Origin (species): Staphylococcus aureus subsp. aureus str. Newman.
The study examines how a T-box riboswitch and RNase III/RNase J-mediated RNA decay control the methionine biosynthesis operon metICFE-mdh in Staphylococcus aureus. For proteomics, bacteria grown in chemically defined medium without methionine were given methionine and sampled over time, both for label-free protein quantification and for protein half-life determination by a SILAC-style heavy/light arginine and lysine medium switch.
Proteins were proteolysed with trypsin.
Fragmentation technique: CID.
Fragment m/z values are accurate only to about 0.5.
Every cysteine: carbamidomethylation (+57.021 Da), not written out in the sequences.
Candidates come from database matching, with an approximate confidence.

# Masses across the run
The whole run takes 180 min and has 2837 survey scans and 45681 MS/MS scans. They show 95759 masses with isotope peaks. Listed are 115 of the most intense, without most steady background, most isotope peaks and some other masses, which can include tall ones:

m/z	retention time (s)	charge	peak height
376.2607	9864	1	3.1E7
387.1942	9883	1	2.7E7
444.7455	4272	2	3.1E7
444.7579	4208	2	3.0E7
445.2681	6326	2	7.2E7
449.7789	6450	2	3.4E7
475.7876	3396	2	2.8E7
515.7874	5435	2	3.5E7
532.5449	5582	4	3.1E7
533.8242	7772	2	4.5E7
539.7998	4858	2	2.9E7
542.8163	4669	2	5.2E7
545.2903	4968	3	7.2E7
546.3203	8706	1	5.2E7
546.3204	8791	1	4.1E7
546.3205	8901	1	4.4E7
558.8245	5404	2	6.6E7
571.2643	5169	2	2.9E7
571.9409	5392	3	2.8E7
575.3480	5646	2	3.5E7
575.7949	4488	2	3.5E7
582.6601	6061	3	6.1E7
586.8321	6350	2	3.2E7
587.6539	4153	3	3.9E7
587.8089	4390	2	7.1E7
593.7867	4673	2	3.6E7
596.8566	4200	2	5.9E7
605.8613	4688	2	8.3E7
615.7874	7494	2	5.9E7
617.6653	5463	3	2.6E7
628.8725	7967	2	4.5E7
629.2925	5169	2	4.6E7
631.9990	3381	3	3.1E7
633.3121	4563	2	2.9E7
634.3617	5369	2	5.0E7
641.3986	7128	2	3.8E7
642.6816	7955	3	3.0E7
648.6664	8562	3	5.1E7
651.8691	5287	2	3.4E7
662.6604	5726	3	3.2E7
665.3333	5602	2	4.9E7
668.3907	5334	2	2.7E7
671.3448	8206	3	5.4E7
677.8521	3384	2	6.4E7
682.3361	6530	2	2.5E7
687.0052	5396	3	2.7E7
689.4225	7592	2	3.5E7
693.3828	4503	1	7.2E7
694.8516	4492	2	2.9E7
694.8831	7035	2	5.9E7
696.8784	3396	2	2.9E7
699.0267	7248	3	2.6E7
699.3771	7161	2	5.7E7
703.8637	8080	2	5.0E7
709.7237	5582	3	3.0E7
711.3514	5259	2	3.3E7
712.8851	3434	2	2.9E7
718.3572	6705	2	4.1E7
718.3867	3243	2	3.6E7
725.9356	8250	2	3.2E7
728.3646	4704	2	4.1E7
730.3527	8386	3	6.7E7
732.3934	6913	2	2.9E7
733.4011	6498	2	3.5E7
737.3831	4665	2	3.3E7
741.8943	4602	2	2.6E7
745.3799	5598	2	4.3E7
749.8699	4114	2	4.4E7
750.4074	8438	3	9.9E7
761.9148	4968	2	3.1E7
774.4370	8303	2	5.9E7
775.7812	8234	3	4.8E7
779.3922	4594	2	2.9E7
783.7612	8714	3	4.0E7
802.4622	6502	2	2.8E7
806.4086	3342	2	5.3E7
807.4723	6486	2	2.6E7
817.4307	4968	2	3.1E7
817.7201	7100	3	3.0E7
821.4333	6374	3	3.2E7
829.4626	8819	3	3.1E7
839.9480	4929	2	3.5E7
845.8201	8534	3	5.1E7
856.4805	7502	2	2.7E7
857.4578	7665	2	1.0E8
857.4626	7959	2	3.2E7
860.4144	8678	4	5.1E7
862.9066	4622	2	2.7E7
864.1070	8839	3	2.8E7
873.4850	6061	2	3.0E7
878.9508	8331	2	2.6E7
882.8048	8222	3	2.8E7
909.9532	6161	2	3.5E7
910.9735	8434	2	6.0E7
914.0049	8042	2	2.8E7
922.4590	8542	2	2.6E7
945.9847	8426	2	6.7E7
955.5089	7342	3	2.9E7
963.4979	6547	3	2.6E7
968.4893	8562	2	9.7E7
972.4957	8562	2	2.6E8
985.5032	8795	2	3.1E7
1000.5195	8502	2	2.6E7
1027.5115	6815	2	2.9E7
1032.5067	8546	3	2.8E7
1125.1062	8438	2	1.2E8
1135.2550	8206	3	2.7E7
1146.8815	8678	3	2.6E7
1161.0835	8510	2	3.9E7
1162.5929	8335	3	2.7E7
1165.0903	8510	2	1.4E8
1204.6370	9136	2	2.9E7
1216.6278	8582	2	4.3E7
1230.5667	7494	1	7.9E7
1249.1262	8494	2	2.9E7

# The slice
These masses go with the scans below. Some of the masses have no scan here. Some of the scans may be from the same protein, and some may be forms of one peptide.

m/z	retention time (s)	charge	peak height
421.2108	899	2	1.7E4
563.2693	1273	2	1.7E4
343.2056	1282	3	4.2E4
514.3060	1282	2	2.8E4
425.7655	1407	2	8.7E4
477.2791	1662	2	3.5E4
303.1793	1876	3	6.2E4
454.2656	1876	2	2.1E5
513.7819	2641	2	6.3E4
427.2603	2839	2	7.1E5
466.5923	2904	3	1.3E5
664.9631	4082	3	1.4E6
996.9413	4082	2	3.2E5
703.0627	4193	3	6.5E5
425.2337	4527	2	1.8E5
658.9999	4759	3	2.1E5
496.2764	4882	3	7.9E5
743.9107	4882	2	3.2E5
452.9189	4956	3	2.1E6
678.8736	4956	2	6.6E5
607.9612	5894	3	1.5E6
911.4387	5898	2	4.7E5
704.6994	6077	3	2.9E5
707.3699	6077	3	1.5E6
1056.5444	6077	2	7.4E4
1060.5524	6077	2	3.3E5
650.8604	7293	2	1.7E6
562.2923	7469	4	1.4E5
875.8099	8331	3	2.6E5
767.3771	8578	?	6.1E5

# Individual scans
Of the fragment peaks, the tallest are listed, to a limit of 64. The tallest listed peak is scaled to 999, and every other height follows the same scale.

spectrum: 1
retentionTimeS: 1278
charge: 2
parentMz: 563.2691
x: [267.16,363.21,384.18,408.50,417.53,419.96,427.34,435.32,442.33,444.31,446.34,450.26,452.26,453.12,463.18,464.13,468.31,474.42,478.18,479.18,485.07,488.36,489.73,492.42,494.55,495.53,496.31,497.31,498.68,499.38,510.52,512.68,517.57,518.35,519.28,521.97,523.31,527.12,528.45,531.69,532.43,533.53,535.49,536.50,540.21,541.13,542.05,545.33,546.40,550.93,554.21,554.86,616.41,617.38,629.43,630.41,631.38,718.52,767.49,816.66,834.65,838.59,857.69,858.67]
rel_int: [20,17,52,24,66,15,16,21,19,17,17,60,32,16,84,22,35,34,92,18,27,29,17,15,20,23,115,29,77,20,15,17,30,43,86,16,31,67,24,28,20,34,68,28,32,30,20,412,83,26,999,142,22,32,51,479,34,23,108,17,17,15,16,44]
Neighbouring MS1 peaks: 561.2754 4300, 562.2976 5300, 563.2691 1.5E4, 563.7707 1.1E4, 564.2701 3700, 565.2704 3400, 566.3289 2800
Top hit: EASAHPSNFR(+10.01)
P(correct): 99%
What each peak is:
y_4 533.53
y_5 630.41
y_6 767.49
y_8²⁺ 463.18
b_5 496.31
b_5-H2O 478.18
precursor-H2O²⁺ 554.21
b_5-H2O M+1 479.18
b_5 M+1 497.31
y_5 M+1 631.38

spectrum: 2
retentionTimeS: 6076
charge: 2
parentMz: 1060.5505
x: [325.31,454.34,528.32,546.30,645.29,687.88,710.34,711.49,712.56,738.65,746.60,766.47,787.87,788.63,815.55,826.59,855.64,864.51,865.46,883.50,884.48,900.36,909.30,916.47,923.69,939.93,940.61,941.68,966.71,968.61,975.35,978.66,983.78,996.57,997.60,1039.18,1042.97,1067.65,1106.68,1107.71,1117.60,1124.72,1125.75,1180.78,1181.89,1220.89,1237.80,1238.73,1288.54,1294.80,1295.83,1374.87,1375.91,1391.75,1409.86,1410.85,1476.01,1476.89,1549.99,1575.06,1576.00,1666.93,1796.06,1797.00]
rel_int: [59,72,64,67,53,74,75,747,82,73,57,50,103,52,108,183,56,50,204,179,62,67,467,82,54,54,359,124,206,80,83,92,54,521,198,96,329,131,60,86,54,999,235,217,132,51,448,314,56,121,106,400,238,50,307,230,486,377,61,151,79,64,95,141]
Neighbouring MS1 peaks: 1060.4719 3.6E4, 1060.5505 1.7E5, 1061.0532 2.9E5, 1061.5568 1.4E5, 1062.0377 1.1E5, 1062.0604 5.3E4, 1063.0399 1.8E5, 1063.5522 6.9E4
Top hit: STDLEVTHLALNDGTVEGLK(+8.01)
P(correct): 99%
What each peak is:
y_3 325.31
y_4 454.34
y_7 711.49
y_8 826.59
y_9 940.61
y_11 1124.72
y_12 1237.80
y_13 1374.87
y_13²⁺ 687.88
y_14 1476.01
y_14²⁺ 738.65
y_15 1575.06
y_17²⁺ 909.30
y_18²⁺ 966.71
b_5 546.30
b_6 645.29
b_7 746.60
b_8 883.50
b_9 996.57
b_10 1067.65
b_11 1180.78
b_12 1294.80
b_13 1409.86
b_16 1666.93
b_17 1796.06
b_19²⁺ 983.78
y_9-NH3 923.69
y_11-H2O 1106.68
y_11-NH3 1107.71
y_12-NH3 1220.89
b_5-H2O 528.32
b_8-H2O 865.46
b_9-H2O 978.66
b_13-H2O 1391.75
b_15-H2O 1549.99
a_8 855.64
a_9 968.61
y_7 M+1 712.56
b_8 M+1 884.48
y_9 M+1 941.68
b_9 M+1 997.60
y_11 M+1 1125.75
b_11 M+1 1181.89
y_12 M+1 1238.73
b_12 M+1 1295.83
y_13 M+1 1375.91
b_13 M+1 1410.85
y_14 M+1 1476.89
y_15 M+1 1576.00

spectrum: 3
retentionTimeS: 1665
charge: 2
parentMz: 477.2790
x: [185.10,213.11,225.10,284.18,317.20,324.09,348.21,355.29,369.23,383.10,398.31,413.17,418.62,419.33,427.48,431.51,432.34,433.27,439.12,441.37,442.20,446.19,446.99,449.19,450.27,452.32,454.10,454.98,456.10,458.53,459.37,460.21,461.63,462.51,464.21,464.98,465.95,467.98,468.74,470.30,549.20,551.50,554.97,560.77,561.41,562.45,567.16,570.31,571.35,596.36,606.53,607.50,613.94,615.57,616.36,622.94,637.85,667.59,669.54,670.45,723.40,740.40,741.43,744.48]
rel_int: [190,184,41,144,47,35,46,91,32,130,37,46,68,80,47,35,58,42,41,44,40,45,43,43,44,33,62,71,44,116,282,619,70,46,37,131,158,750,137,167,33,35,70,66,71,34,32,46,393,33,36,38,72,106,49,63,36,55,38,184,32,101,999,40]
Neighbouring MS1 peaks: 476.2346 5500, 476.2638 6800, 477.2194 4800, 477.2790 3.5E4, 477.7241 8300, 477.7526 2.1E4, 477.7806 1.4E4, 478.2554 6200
Top hit: VIAVTGSNGK(+8.01)
P(correct): 99%
What each peak is:
y_4 413.17
y_5 470.30
y_6 571.35
y_7 670.45
y_8 741.43
b_2 213.11
b_3 284.18
y_5-H2O 452.32
y_8-H2O 723.40
a_2 185.10
a_4 355.29
precursor-H2O²⁺ 467.98

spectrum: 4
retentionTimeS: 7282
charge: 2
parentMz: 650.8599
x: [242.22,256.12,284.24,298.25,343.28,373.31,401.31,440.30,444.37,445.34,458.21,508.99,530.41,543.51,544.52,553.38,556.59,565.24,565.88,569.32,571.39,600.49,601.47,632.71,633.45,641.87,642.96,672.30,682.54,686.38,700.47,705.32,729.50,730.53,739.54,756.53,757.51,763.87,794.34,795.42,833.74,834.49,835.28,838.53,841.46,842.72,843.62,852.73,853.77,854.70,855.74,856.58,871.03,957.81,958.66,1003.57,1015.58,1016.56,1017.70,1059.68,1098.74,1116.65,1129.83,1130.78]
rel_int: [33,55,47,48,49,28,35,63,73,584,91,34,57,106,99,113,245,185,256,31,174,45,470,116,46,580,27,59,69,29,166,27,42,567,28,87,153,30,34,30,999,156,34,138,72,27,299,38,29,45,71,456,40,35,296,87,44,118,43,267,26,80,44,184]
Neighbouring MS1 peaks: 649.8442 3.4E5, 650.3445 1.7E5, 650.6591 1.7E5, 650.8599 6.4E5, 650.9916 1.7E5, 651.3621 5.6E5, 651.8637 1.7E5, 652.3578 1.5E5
Top hit: GIATDIEGVFIR(+10.01)
P(correct): 99%
What each peak is:
y_2 298.25
y_3 445.34
y_5 601.47
y_6 730.53
y_7 843.62
y_8 958.66
y_9 1059.68
y_9²⁺ 530.41
y_10 1130.78
y_10²⁺ 565.88
b_3 242.22
b_4 343.28
b_5 458.21
b_6 571.39
b_7 700.47
b_8 757.51
b_9 856.58
b_10 1003.57
b_11 1116.65
b_5-H2O 440.30
b_6-H2O 553.38
b_7-H2O 682.54
b_8-H2O 739.54
b_9-H2O 838.53
b_11-H2O 1098.74
a_8 729.50
precursor-H2O²⁺ 641.87

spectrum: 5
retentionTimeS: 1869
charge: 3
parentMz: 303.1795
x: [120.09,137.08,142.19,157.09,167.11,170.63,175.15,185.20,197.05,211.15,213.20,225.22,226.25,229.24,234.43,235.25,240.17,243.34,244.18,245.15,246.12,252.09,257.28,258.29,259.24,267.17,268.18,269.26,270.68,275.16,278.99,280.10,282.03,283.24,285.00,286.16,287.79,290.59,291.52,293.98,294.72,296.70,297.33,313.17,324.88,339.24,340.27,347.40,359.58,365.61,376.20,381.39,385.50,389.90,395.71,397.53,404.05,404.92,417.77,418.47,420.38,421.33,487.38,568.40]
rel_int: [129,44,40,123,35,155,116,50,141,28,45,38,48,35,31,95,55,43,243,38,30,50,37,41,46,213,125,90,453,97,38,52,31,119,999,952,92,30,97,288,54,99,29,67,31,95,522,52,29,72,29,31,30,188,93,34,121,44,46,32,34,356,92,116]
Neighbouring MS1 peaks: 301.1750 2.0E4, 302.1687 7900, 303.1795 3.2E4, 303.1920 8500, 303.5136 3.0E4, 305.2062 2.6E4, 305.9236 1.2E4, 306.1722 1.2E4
Top hit: AHVIFGGAK(+8.01)
P(correct): 95%
What each peak is:
y_2 226.25
y_3 283.24
y_4 340.27
y_4²⁺ 170.63
y_5 487.38
y_5²⁺ 244.18
b_4 421.33
b_5 568.40
b_5²⁺ 285.00
Imm-F 120.09

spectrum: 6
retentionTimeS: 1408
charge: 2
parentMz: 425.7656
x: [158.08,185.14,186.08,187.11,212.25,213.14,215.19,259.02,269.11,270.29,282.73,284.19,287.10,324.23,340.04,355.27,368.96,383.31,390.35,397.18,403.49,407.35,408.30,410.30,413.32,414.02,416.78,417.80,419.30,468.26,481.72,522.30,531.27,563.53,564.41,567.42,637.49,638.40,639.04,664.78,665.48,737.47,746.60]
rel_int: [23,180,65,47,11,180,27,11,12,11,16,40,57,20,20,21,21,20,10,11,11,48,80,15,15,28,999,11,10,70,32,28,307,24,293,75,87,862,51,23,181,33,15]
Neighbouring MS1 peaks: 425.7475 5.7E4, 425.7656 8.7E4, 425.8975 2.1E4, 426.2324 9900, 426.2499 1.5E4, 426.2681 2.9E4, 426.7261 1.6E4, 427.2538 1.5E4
Top hit: IVAVQQGK(+8.01)
P(correct): 99%
What each peak is:
y_4 468.26
y_5 567.42
y_6 638.40
y_7 737.47
b_2 213.14
b_3 284.19
b_4 383.31
a_2 185.14
a_4 355.27
precursor-H2O²⁺ 416.78

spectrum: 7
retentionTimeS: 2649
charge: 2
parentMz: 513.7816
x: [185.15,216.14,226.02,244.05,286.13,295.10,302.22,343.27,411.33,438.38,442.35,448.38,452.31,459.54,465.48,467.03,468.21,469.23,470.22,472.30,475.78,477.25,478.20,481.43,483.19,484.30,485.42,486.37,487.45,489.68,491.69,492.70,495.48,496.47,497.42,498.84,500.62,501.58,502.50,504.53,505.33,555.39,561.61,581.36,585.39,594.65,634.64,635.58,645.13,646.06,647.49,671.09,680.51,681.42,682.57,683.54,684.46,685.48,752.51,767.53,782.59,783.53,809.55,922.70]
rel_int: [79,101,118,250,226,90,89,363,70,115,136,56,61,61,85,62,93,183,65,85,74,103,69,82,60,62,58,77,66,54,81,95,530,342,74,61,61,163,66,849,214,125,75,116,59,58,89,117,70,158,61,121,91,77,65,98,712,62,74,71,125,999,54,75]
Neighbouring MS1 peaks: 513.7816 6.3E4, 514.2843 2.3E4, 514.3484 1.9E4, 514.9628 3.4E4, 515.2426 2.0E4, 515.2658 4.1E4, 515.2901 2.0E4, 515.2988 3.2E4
Top hit: NEVEIVSTK(+8.01)
P(correct): 98%
What each peak is:
y_3 343.27
y_4 442.35
y_5 555.39
y_6 684.46
y_7 783.53
b_2 244.05
b_4 472.30
b_5 585.39
a_2 216.14
precursor-H2O²⁺ 504.53
y_6 M+1 685.48

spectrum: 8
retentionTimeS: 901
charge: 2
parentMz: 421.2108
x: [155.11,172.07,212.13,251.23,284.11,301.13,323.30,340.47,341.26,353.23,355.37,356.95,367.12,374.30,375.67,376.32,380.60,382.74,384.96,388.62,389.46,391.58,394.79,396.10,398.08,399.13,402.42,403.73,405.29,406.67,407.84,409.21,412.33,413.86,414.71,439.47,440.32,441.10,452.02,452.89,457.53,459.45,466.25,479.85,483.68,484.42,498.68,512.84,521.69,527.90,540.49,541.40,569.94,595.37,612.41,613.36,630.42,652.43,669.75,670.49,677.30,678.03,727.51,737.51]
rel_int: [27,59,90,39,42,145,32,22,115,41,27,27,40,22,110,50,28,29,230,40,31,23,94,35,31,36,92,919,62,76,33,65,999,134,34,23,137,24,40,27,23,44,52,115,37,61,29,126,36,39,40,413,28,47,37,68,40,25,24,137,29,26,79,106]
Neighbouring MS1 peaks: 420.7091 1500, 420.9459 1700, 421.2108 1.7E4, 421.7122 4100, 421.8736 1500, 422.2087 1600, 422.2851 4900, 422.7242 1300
Top hit: NGETVEGK(+8.01)
P(correct): 99%
What each peak is:
y_2 212.13
y_3 341.26
y_4 440.32
y_5 541.40
y_6 670.49
y_7 727.51
b_2 172.07
b_3 301.13
b_4 402.42
b_6 630.42
y_6-H2O 652.43
b_3-NH3 284.11
b_6-H2O 612.41
b_6-NH3 613.36
precursor-H2O²⁺ 412.33

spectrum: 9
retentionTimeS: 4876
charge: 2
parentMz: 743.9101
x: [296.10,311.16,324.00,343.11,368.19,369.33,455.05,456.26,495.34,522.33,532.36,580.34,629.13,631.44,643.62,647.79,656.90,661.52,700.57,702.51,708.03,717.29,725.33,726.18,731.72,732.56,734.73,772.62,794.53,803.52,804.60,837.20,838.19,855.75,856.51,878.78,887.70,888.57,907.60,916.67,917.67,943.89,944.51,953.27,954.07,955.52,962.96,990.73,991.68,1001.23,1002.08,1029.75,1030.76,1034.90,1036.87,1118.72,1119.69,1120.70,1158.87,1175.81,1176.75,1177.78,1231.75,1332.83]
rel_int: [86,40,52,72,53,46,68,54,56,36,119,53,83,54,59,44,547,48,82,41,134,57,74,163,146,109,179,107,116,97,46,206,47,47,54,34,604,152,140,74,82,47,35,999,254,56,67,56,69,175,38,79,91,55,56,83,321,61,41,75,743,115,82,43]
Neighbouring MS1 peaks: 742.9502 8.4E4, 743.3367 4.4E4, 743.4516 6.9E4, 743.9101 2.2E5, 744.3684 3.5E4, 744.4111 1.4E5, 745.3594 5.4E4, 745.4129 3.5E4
Top hit: SSK(+8.01)GPDLYVYLTK(+8.01)
P(correct): 99%
What each peak is:
y_3 369.33
y_4 532.36
y_5 631.44
y_6 794.53
y_7 907.60
y_9 1119.69
y_10 1176.75
y_11²⁺ 656.90
y_12²⁺ 700.57
b_3 311.16
b_4 368.19
b_6 580.34
b_8 856.51
b_9 955.52
b_10 1118.72
b_11 1231.75
b_12 1332.83
precursor-H2O²⁺ 734.73
y_9 M+1 1120.70
y_10 M+1 1177.78

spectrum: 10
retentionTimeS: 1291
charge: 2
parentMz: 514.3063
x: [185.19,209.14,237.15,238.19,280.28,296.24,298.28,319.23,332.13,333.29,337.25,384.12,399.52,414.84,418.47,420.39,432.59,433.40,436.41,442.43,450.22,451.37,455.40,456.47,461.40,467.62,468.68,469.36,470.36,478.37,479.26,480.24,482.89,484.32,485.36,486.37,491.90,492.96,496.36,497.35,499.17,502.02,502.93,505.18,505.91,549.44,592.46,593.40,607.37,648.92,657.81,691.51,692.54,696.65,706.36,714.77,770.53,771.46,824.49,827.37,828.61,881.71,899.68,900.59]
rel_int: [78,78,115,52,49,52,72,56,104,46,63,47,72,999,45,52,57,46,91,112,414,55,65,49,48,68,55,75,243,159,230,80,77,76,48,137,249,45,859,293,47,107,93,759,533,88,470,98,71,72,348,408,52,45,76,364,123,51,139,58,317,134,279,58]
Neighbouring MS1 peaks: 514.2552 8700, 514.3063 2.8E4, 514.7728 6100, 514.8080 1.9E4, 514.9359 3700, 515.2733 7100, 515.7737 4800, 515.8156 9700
Top hit: KAHVIFGGAK
P(correct): 99%
What each peak is:
y_4 332.13
y_5 479.26
y_6 592.46
y_7 691.51
y_8 828.61
y_8²⁺ 414.84
y_9 899.68
y_9²⁺ 450.22
b_3 337.25
b_4 436.41
b_5 549.44
b_6 696.65
b_9 881.71
y_5-H2O 461.40
b_3-H2O 319.23
b_4-H2O 418.47
precursor-H2O²⁺ 505.18
y_5 M+1 480.24
y_6 M+1 593.40
y_7 M+1 692.54
y_9 M+1 900.59

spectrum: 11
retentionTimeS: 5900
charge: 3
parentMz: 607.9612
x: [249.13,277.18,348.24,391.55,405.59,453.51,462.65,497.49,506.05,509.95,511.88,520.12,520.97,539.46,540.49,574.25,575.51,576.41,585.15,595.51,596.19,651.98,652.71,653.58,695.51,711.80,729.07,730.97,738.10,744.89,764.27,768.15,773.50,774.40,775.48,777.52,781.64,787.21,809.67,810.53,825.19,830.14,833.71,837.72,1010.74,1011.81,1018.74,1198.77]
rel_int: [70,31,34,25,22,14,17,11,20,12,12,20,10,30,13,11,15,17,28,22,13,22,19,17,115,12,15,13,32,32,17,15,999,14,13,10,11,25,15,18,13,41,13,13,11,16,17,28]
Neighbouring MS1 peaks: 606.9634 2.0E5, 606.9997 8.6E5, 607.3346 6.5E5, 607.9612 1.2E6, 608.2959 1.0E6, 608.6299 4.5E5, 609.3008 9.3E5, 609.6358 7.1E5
Top hit: YLGVSFHPELTDDYR(+10.01)
P(correct): 99%
What each peak is:
y_2 348.24
y_10²⁺ 651.98
y_11²⁺ 695.51
y_12²⁺ 744.89
y_13²⁺ 773.50
y_14²⁺ 830.14
b_2 277.18
b_13²⁺ 738.10
a_2 249.13

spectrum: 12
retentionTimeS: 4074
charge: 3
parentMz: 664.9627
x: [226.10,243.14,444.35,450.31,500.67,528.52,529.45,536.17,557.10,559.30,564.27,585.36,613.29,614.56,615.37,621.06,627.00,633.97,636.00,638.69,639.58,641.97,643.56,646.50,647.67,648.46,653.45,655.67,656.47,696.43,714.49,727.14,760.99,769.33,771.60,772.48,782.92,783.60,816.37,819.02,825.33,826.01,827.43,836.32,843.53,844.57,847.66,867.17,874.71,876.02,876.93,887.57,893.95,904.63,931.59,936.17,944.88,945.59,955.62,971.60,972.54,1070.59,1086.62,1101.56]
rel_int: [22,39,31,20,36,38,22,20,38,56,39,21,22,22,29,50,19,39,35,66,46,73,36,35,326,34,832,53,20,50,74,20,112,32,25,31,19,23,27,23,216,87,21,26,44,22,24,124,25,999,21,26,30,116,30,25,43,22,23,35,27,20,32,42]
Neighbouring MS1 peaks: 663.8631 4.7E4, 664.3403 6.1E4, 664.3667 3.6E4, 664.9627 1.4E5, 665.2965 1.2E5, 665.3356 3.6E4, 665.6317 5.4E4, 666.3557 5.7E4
Top hit: NQTEEDYLICNYHQR(+10.01)
P(correct): 99%
What each peak is:
y_3 450.31
y_4 613.29
y_10²⁺ 696.43
y_11²⁺ 760.99
y_12²⁺ 825.33
y_13²⁺ 876.02
b_2 243.14
b_14²⁺ 904.63
y_13-H2O²⁺ 867.17

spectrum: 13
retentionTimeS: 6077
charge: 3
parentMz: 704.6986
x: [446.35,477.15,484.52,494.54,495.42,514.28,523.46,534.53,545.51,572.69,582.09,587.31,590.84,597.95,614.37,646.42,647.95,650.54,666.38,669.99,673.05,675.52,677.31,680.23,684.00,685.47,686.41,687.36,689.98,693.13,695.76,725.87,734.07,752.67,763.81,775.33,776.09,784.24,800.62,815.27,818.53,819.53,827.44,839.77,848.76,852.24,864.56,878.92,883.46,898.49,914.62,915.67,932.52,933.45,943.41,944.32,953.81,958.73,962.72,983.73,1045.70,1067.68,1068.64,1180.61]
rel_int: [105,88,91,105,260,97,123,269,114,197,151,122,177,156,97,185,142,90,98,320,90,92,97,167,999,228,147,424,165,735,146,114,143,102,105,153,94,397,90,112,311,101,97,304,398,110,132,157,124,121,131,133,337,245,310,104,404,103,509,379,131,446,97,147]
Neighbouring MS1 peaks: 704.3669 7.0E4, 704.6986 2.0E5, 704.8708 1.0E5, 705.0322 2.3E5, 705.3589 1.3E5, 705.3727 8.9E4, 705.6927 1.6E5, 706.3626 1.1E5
Relative to scan 2, the neutral mass is about 8.01 Da lighter. The peaks in common include scan 2's b_8, b_10, b_11 and b_19²⁺. Shifted by that mass, divided by the ion's charge: that scan's y_4 to 446.35, y_8 to 818.53, y_9 to 932.52, y_13²⁺ to 684.00, y_18²⁺ to 962.72.
Top hit: STDLEVTHLALNDGTVEGLK
P(correct): 99%
What each peak is:
y_4 446.35
y_5 545.51
y_6 646.42
y_8 818.53
y_9 932.52
y_10 1045.70
y_10²⁺ 523.46
y_13²⁺ 684.00
y_15²⁺ 784.24
y_16²⁺ 848.76
y_18²⁺ 962.72
b_8 883.46
b_10 1067.68
b_10²⁺ 534.53
b_11 1180.61
b_11²⁺ 590.84
b_12²⁺ 647.95
b_14²⁺ 734.07
b_17²⁺ 898.49
b_19²⁺ 983.73
y_7-H2O 685.47
y_8 M+1 819.53
y_9 M+1 933.45
b_10 M+1 1068.64

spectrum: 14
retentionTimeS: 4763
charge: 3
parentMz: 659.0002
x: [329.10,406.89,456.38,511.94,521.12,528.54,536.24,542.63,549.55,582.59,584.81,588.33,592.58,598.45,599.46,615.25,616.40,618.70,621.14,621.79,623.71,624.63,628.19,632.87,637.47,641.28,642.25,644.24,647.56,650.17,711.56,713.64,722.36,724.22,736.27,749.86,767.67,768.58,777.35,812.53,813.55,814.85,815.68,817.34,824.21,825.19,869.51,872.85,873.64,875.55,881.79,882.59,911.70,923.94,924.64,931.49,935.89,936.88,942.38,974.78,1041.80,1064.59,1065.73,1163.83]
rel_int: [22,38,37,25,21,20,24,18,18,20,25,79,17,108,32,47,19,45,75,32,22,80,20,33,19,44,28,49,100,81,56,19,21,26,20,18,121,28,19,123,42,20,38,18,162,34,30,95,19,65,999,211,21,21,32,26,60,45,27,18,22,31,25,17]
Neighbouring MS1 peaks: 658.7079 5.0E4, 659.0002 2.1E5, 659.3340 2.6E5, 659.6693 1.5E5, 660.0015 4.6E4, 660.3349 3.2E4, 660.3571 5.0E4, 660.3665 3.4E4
Top hit: NVDLSKYDEVTIYCKK
P(correct): 99%
What each peak is:
y_4 598.45
y_5 711.56
y_6 812.53
y_7 911.70
y_8²⁺ 521.12
y_11²⁺ 724.22
y_12²⁺ 767.67
y_13²⁺ 824.21
y_14²⁺ 881.79
b_9 1064.59
y_14-H2O²⁺ 872.85
y_4 M+1 599.46
y_6 M+1 813.55
b_9 M+1 1065.73

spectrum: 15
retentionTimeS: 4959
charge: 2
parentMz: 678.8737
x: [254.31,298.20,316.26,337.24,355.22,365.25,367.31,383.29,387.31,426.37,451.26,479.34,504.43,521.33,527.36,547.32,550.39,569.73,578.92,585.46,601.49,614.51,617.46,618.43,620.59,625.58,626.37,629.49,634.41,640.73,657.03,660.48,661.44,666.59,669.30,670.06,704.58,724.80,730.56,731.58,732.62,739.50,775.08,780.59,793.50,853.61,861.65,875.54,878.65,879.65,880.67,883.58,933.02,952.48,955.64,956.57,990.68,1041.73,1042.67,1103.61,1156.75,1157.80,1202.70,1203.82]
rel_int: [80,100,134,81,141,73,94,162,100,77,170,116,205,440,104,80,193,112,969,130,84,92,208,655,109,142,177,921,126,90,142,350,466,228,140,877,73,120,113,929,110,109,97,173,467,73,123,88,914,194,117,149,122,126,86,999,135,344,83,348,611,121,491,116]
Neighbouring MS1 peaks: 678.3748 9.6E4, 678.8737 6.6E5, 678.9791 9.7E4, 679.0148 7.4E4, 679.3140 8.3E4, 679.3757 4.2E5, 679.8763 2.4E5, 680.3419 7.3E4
Top hit: VTDYFINHIVK(+8.01)
P(correct): 99%
What each peak is:
y_2 254.31
y_3 367.31
y_4 504.43
y_5 618.43
y_6 731.58
y_7 878.65
y_8 1041.73
y_8²⁺ 521.33
y_9 1156.75
y_9²⁺ 578.92
y_10²⁺ 629.49
b_3 316.26
b_4 479.34
b_5 626.37
b_6 739.50
b_7 853.61
b_8 990.68
b_9 1103.61
b_10 1202.70
b_3-H2O 298.20
a_4 451.26
precursor-H2O²⁺ 670.06
y_6 M+1 732.62
y_7 M+1 879.65
y_8 M+1 1042.67
y_9 M+1 1157.80
b_10 M+1 1203.82

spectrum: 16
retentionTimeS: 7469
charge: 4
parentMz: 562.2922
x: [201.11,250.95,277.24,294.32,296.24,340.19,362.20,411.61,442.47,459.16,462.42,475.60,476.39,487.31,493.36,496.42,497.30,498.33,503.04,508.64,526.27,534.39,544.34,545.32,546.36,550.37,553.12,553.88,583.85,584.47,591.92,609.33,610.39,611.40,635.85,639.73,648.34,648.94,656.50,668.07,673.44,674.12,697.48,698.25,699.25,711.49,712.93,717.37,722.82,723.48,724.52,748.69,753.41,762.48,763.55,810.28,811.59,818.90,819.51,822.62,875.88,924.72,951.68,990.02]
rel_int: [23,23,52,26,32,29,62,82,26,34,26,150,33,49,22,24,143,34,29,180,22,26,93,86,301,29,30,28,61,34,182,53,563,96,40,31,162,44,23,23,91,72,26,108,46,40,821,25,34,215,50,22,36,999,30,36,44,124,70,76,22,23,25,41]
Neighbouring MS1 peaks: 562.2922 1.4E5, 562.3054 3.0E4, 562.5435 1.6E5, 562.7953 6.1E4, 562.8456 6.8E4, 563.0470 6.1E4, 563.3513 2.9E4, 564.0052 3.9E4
Top hit: AQHFNSK(+8.01)DDMIEVLINDLK(+8.01)
P(correct): 99%
What each peak is:
y_4 497.30
y_5 610.39
y_6 723.48
y_7 822.62
y_8 951.68
b_9²⁺ 526.27
b_10²⁺ 591.92
b_11²⁺ 648.34
b_12²⁺ 712.93
b_12³⁺ 475.60
b_13²⁺ 762.48
b_13³⁺ 508.64
b_14²⁺ 818.90
b_14³⁺ 546.36
b_17²⁺ 990.02
b_18³⁺ 698.25
b_7²⁺ or y_7²⁺ 411.61
y_4 M+1 498.33
y_5 M+1 611.40
y_6 M+1 724.52

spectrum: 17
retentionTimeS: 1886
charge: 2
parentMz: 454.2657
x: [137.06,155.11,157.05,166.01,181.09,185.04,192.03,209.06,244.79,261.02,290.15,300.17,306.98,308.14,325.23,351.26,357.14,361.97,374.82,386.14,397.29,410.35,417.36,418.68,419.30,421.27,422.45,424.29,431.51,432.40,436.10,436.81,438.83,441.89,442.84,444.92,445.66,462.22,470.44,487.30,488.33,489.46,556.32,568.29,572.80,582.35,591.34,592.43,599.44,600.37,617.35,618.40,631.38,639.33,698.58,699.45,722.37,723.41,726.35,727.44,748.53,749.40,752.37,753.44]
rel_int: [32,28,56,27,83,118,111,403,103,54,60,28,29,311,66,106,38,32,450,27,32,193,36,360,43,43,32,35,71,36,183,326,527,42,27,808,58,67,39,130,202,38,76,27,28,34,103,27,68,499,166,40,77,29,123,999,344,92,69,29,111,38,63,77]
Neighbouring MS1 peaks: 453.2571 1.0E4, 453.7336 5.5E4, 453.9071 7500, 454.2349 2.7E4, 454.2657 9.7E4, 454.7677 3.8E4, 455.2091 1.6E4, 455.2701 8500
The same neutral mass as scan 5, in a different charge state and at about the same time. Shared peaks include scan 5's b_4, b_5 and y_5.
Top hit: AHVIFGGAK(+8.01)
P(correct): 99%
What each peak is:
y_1 155.11
y_5 487.30
y_6 600.37
y_7 699.45
y_8²⁺ 418.68
b_2 209.06
b_3 308.14
b_4 421.27
b_5 568.29
b_8 753.44
y_6-H2O 582.35
b_3-H2O 290.15
a_2 181.09
precursor-H2O²⁺ 444.92

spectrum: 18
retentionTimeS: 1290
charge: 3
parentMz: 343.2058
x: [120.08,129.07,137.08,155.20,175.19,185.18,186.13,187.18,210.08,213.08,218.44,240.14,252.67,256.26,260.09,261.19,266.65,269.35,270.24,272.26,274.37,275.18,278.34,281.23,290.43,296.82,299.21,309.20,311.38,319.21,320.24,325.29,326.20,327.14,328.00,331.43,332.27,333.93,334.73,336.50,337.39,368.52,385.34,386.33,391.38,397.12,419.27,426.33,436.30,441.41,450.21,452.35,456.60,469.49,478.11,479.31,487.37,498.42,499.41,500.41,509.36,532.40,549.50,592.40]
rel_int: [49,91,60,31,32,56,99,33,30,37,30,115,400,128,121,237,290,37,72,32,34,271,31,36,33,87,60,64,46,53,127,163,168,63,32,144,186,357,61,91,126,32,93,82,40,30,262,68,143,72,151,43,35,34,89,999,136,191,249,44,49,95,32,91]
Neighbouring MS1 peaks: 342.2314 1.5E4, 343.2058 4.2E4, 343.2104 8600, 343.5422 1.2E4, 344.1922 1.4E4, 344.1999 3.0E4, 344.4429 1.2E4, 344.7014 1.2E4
The same neutral mass as scan 10, at another charge and at about the same time. Shared peaks include scan 10's b_4, b_5, y_4, y_5, y_6 and y_9²⁺.
Top hit: KAHVIFGGAK
P(correct): 99%
What each peak is:
y_3 275.18
y_4 332.27
y_5 479.31
y_5²⁺ 240.14
y_6 592.40
y_6²⁺ 296.82
y_9²⁺ 450.21
b_4 436.30
b_5 549.50
b_3-H2O 319.21
b_3-NH3 320.24
b_4-NH3 419.27
a_3 309.20
Imm-F 120.08

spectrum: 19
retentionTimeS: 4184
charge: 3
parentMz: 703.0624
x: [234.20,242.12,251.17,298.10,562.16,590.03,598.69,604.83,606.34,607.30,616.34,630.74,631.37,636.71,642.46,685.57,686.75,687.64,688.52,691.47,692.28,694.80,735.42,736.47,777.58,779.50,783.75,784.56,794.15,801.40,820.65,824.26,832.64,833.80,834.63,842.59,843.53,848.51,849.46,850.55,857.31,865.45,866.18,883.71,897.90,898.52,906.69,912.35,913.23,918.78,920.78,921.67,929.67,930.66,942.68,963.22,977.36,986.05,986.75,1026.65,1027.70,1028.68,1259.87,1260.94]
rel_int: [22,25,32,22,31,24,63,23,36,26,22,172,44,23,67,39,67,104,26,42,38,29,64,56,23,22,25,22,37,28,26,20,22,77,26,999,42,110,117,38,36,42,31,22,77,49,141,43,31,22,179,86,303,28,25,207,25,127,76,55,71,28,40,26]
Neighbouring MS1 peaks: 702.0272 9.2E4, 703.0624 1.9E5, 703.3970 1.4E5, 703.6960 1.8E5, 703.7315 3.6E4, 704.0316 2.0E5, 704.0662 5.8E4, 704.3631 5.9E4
Top hit: HLQQVELPK(+8.01)NEVEIVSTK(+8.01)
P(correct): 99%
What each peak is:
y_9 1026.65
y_11 1259.87
y_11²⁺ 630.74
y_17²⁺ 986.05
b_2 251.17
b_5 606.34
b_6 735.42
b_7 848.51
y_11 M+1 1260.94

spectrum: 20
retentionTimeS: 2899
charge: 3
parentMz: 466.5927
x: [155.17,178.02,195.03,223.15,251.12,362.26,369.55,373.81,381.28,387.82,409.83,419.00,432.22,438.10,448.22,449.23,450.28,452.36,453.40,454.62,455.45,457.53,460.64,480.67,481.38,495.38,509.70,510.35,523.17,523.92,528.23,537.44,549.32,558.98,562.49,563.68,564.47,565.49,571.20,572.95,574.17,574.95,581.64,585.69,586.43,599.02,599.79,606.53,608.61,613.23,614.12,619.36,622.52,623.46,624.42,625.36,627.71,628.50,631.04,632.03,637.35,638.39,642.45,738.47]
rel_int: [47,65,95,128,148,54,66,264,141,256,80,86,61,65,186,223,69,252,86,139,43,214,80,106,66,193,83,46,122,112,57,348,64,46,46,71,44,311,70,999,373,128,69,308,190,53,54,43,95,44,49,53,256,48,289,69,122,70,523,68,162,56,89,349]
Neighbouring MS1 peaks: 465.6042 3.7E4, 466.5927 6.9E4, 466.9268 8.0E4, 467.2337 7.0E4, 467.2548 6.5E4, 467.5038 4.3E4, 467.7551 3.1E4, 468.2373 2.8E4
Top hit: HIELSGHEGIAVK(+8.01)
P(correct): 99%
What each peak is:
y_1 155.17
y_5 495.38
y_6 624.42
y_7²⁺ 381.28
y_8²⁺ 409.83
y_10²⁺ 509.70
y_12²⁺ 631.04
b_2 251.12
b_6 637.35
b_7²⁺ 387.82
b_8²⁺ 452.36
b_9²⁺ 480.67
b_10²⁺ 537.44
b_11²⁺ 572.95
y_11-H2O²⁺ 565.49
b_3-H2O 362.26
b_6-H2O 619.36
a_2 223.15
precursor-H2O³⁺ 460.64
y_6 M+1 625.36
b_6 M+1 638.39

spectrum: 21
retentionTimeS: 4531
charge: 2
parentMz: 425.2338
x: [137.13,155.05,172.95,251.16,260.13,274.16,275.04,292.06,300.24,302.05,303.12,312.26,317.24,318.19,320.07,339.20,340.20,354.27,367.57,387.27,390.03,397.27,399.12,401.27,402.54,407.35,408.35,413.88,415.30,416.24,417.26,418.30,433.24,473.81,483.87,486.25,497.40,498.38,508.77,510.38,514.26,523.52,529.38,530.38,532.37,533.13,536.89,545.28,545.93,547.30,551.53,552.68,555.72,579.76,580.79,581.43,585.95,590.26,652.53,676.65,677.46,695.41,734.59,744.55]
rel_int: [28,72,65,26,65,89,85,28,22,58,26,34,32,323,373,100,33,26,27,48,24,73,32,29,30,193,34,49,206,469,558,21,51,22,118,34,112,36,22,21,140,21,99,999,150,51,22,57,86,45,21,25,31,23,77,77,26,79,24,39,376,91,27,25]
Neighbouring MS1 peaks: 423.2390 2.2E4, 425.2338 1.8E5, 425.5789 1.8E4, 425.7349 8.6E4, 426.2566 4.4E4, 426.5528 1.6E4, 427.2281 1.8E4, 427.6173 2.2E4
Top hit: DGFIVYK(+8.01)
P(correct): 99%
What each peak is:
y_2 318.19
y_3 417.26
y_4 530.38
y_5 677.46
y_5²⁺ 339.20
b_2 172.95
b_3 320.07
b_4 433.24
b_5 532.37
b_6 695.41
y_1-H2O 137.13
b_3-H2O 302.05
b_4-H2O 415.30
b_5-H2O 514.26
a_3 292.06
precursor-H2O²⁺ 416.24
y_3 M+1 418.30

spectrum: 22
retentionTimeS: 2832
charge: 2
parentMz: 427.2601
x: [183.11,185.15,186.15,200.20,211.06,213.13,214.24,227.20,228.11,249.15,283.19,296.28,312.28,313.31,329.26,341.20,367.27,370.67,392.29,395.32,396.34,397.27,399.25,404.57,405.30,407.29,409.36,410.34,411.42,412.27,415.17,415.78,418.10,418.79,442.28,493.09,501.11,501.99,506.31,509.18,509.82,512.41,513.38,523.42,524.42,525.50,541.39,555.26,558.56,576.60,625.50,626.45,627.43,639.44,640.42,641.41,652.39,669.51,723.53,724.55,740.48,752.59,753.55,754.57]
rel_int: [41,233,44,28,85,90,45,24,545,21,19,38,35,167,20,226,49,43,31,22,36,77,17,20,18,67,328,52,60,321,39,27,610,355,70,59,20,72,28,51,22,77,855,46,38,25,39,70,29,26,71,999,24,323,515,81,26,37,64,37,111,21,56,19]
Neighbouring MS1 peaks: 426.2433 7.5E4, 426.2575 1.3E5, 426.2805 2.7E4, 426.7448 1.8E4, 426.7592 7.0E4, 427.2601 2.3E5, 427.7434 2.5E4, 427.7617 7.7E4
Top hit: LNITVQR(+10.01)
P(correct): 99%
What each peak is:
y_1 185.15
y_3 412.27
y_4 513.38
y_5 626.45
y_6 740.48
b_2 228.11
b_3 341.20
b_4 442.28
b_5 541.39
b_6 669.51
b_2-NH3 211.06
b_5-H2O 523.42
b_6-NH3 652.39
a_2 200.20
a_3 or y_2 313.31
precursor-H2O²⁺ 418.10
y_5 M+1 627.43

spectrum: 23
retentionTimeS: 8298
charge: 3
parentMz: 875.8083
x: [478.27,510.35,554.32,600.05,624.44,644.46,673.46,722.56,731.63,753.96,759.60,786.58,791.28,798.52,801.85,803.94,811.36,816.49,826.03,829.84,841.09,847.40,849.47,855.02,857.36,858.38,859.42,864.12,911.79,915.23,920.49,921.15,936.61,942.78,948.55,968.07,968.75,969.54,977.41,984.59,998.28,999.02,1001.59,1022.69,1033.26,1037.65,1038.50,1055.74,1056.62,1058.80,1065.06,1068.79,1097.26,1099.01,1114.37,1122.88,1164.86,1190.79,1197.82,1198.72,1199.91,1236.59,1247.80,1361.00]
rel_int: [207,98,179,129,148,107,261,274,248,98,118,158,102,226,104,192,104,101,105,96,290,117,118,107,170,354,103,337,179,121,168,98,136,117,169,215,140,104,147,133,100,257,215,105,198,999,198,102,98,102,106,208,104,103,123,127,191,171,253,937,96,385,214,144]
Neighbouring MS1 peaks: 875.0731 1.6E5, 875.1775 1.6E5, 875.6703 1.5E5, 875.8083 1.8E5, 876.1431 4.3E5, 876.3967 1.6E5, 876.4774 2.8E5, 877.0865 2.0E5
Top hit: NATIAIAVGHELGLTYNTIYQNLK(+8.01)
P(correct): 99%
What each peak is:
y_4 510.35
y_5 673.46
y_6 786.58
y_8 1001.59
y_9 1164.86
y_16²⁺ 936.61
b_10 948.55
b_12 1190.79
b_13²⁺ 624.44
b_15²⁺ 731.63
b_20²⁺ 1058.80
b_21²⁺ 1122.88
b_23²⁺ 1236.59
y_8-NH3 984.59
b_19²⁺ or y_17-H2O²⁺ 977.41
b_13 or y_10-H2O 1247.80

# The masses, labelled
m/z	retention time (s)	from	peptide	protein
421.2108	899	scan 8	NGETVEGK(+8.01)	Uncharacterized protein (A0A0H3K7H0)
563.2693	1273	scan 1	EASAHPSNFR(+10.01)	carA
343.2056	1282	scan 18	KAHVIFGGAK	Uncharacterized protein (A0A0H3K7H0)
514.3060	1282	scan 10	KAHVIFGGAK	Uncharacterized protein (A0A0H3K7H0)
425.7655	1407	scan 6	IVAVQQGK(+8.01)	pdxT
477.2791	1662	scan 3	VIAVTGSNGK(+8.01)	murF
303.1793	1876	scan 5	AHVIFGGAK(+8.01)	Uncharacterized protein (A0A0H3K7H0)
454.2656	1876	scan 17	AHVIFGGAK(+8.01)	Uncharacterized protein (A0A0H3K7H0)
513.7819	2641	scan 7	NEVEIVSTK(+8.01)	carA
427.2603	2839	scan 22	LNITVQR(+10.01)	pdxT
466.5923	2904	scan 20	HIELSGHEGIAVK(+8.01)	pdxT
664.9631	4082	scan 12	NQTEEDYLICNYHQR(+10.01)	murD
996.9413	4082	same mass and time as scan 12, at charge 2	NQTEEDYLICNYHQR(+10.01)	murD
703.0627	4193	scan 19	HLQQVELPK(+8.01)NEVEIVSTK(+8.01)	carA
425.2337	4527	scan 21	DGFIVYK(+8.01)	murD
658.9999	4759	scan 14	NVDLSKYDEVTIYCKK	Uncharacterized protein (A0A0H3K7H0)
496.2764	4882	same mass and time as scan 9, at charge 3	SSK(+8.01)GPDLYVYLTK(+8.01)	Uncharacterized protein (A0A0H3K7H0)
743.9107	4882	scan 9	SSK(+8.01)GPDLYVYLTK(+8.01)	Uncharacterized protein (A0A0H3K7H0)
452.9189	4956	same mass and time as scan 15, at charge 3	VTDYFINHIVK(+8.01)	pdxT
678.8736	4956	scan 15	VTDYFINHIVK(+8.01)	pdxT
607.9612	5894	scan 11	YLGVSFHPELTDDYR(+10.01)	pdxT
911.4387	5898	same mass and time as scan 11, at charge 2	YLGVSFHPELTDDYR(+10.01)	pdxT
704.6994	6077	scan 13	STDLEVTHLALNDGTVEGLK	carA
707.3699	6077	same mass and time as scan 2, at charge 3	STDLEVTHLALNDGTVEGLK(+8.01)	carA
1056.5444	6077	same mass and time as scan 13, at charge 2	STDLEVTHLALNDGTVEGLK	carA
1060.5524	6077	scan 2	STDLEVTHLALNDGTVEGLK(+8.01)	carA
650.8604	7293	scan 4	GIATDIEGVFIR(+10.01)	pdxT
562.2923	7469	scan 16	AQHFNSK(+8.01)DDMIEVLINDLK(+8.01)	murF
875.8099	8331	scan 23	NATIAIAVGHELGLTYNTIYQNLK(+8.01)	murF
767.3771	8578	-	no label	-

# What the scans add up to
- Scans 1, 2, 7, 13 and 19: 4 peptides of Carbamoyl phosphate synthase small chain (carA, P63729). These scans cover residues 84-93, 145-162 and 302-321 of its 366 residues.
- Scans 3, 16 and 23: 3 peptides of UDP-N-acetylmuramoyl-tripeptide--D-alanyl-D-alanine ligase (murF, A0A0H3KHX6). These scans cover residues 108-117, 287-310 and 410-428 of its 452 residues.
- Scans 4, 6, 11, 15, 20 and 22: 6 peptides of Pyridoxal 5'-phosphate synthase subunit PdxT (pdxT, A6QEH2). These scans cover residues 18-30, 95-101, 119-130 and 151-184 of its 186 residues.
- Scans 5, 8, 9, 10, 14, 17 and 18: 5 peptides of Uncharacterized protein (NWMN_0677, A0A0H3K7H0). These scans cover residues 60-67, 82-94 and 120-144 of its 146 residues.
- Scans 12 and 21: 2 peptides of UDP-N-acetylmuramoylalanine--D-glutamate ligase (murD, A6QG83). These scans cover residues 212-226 and 254-260 of its 449 residues.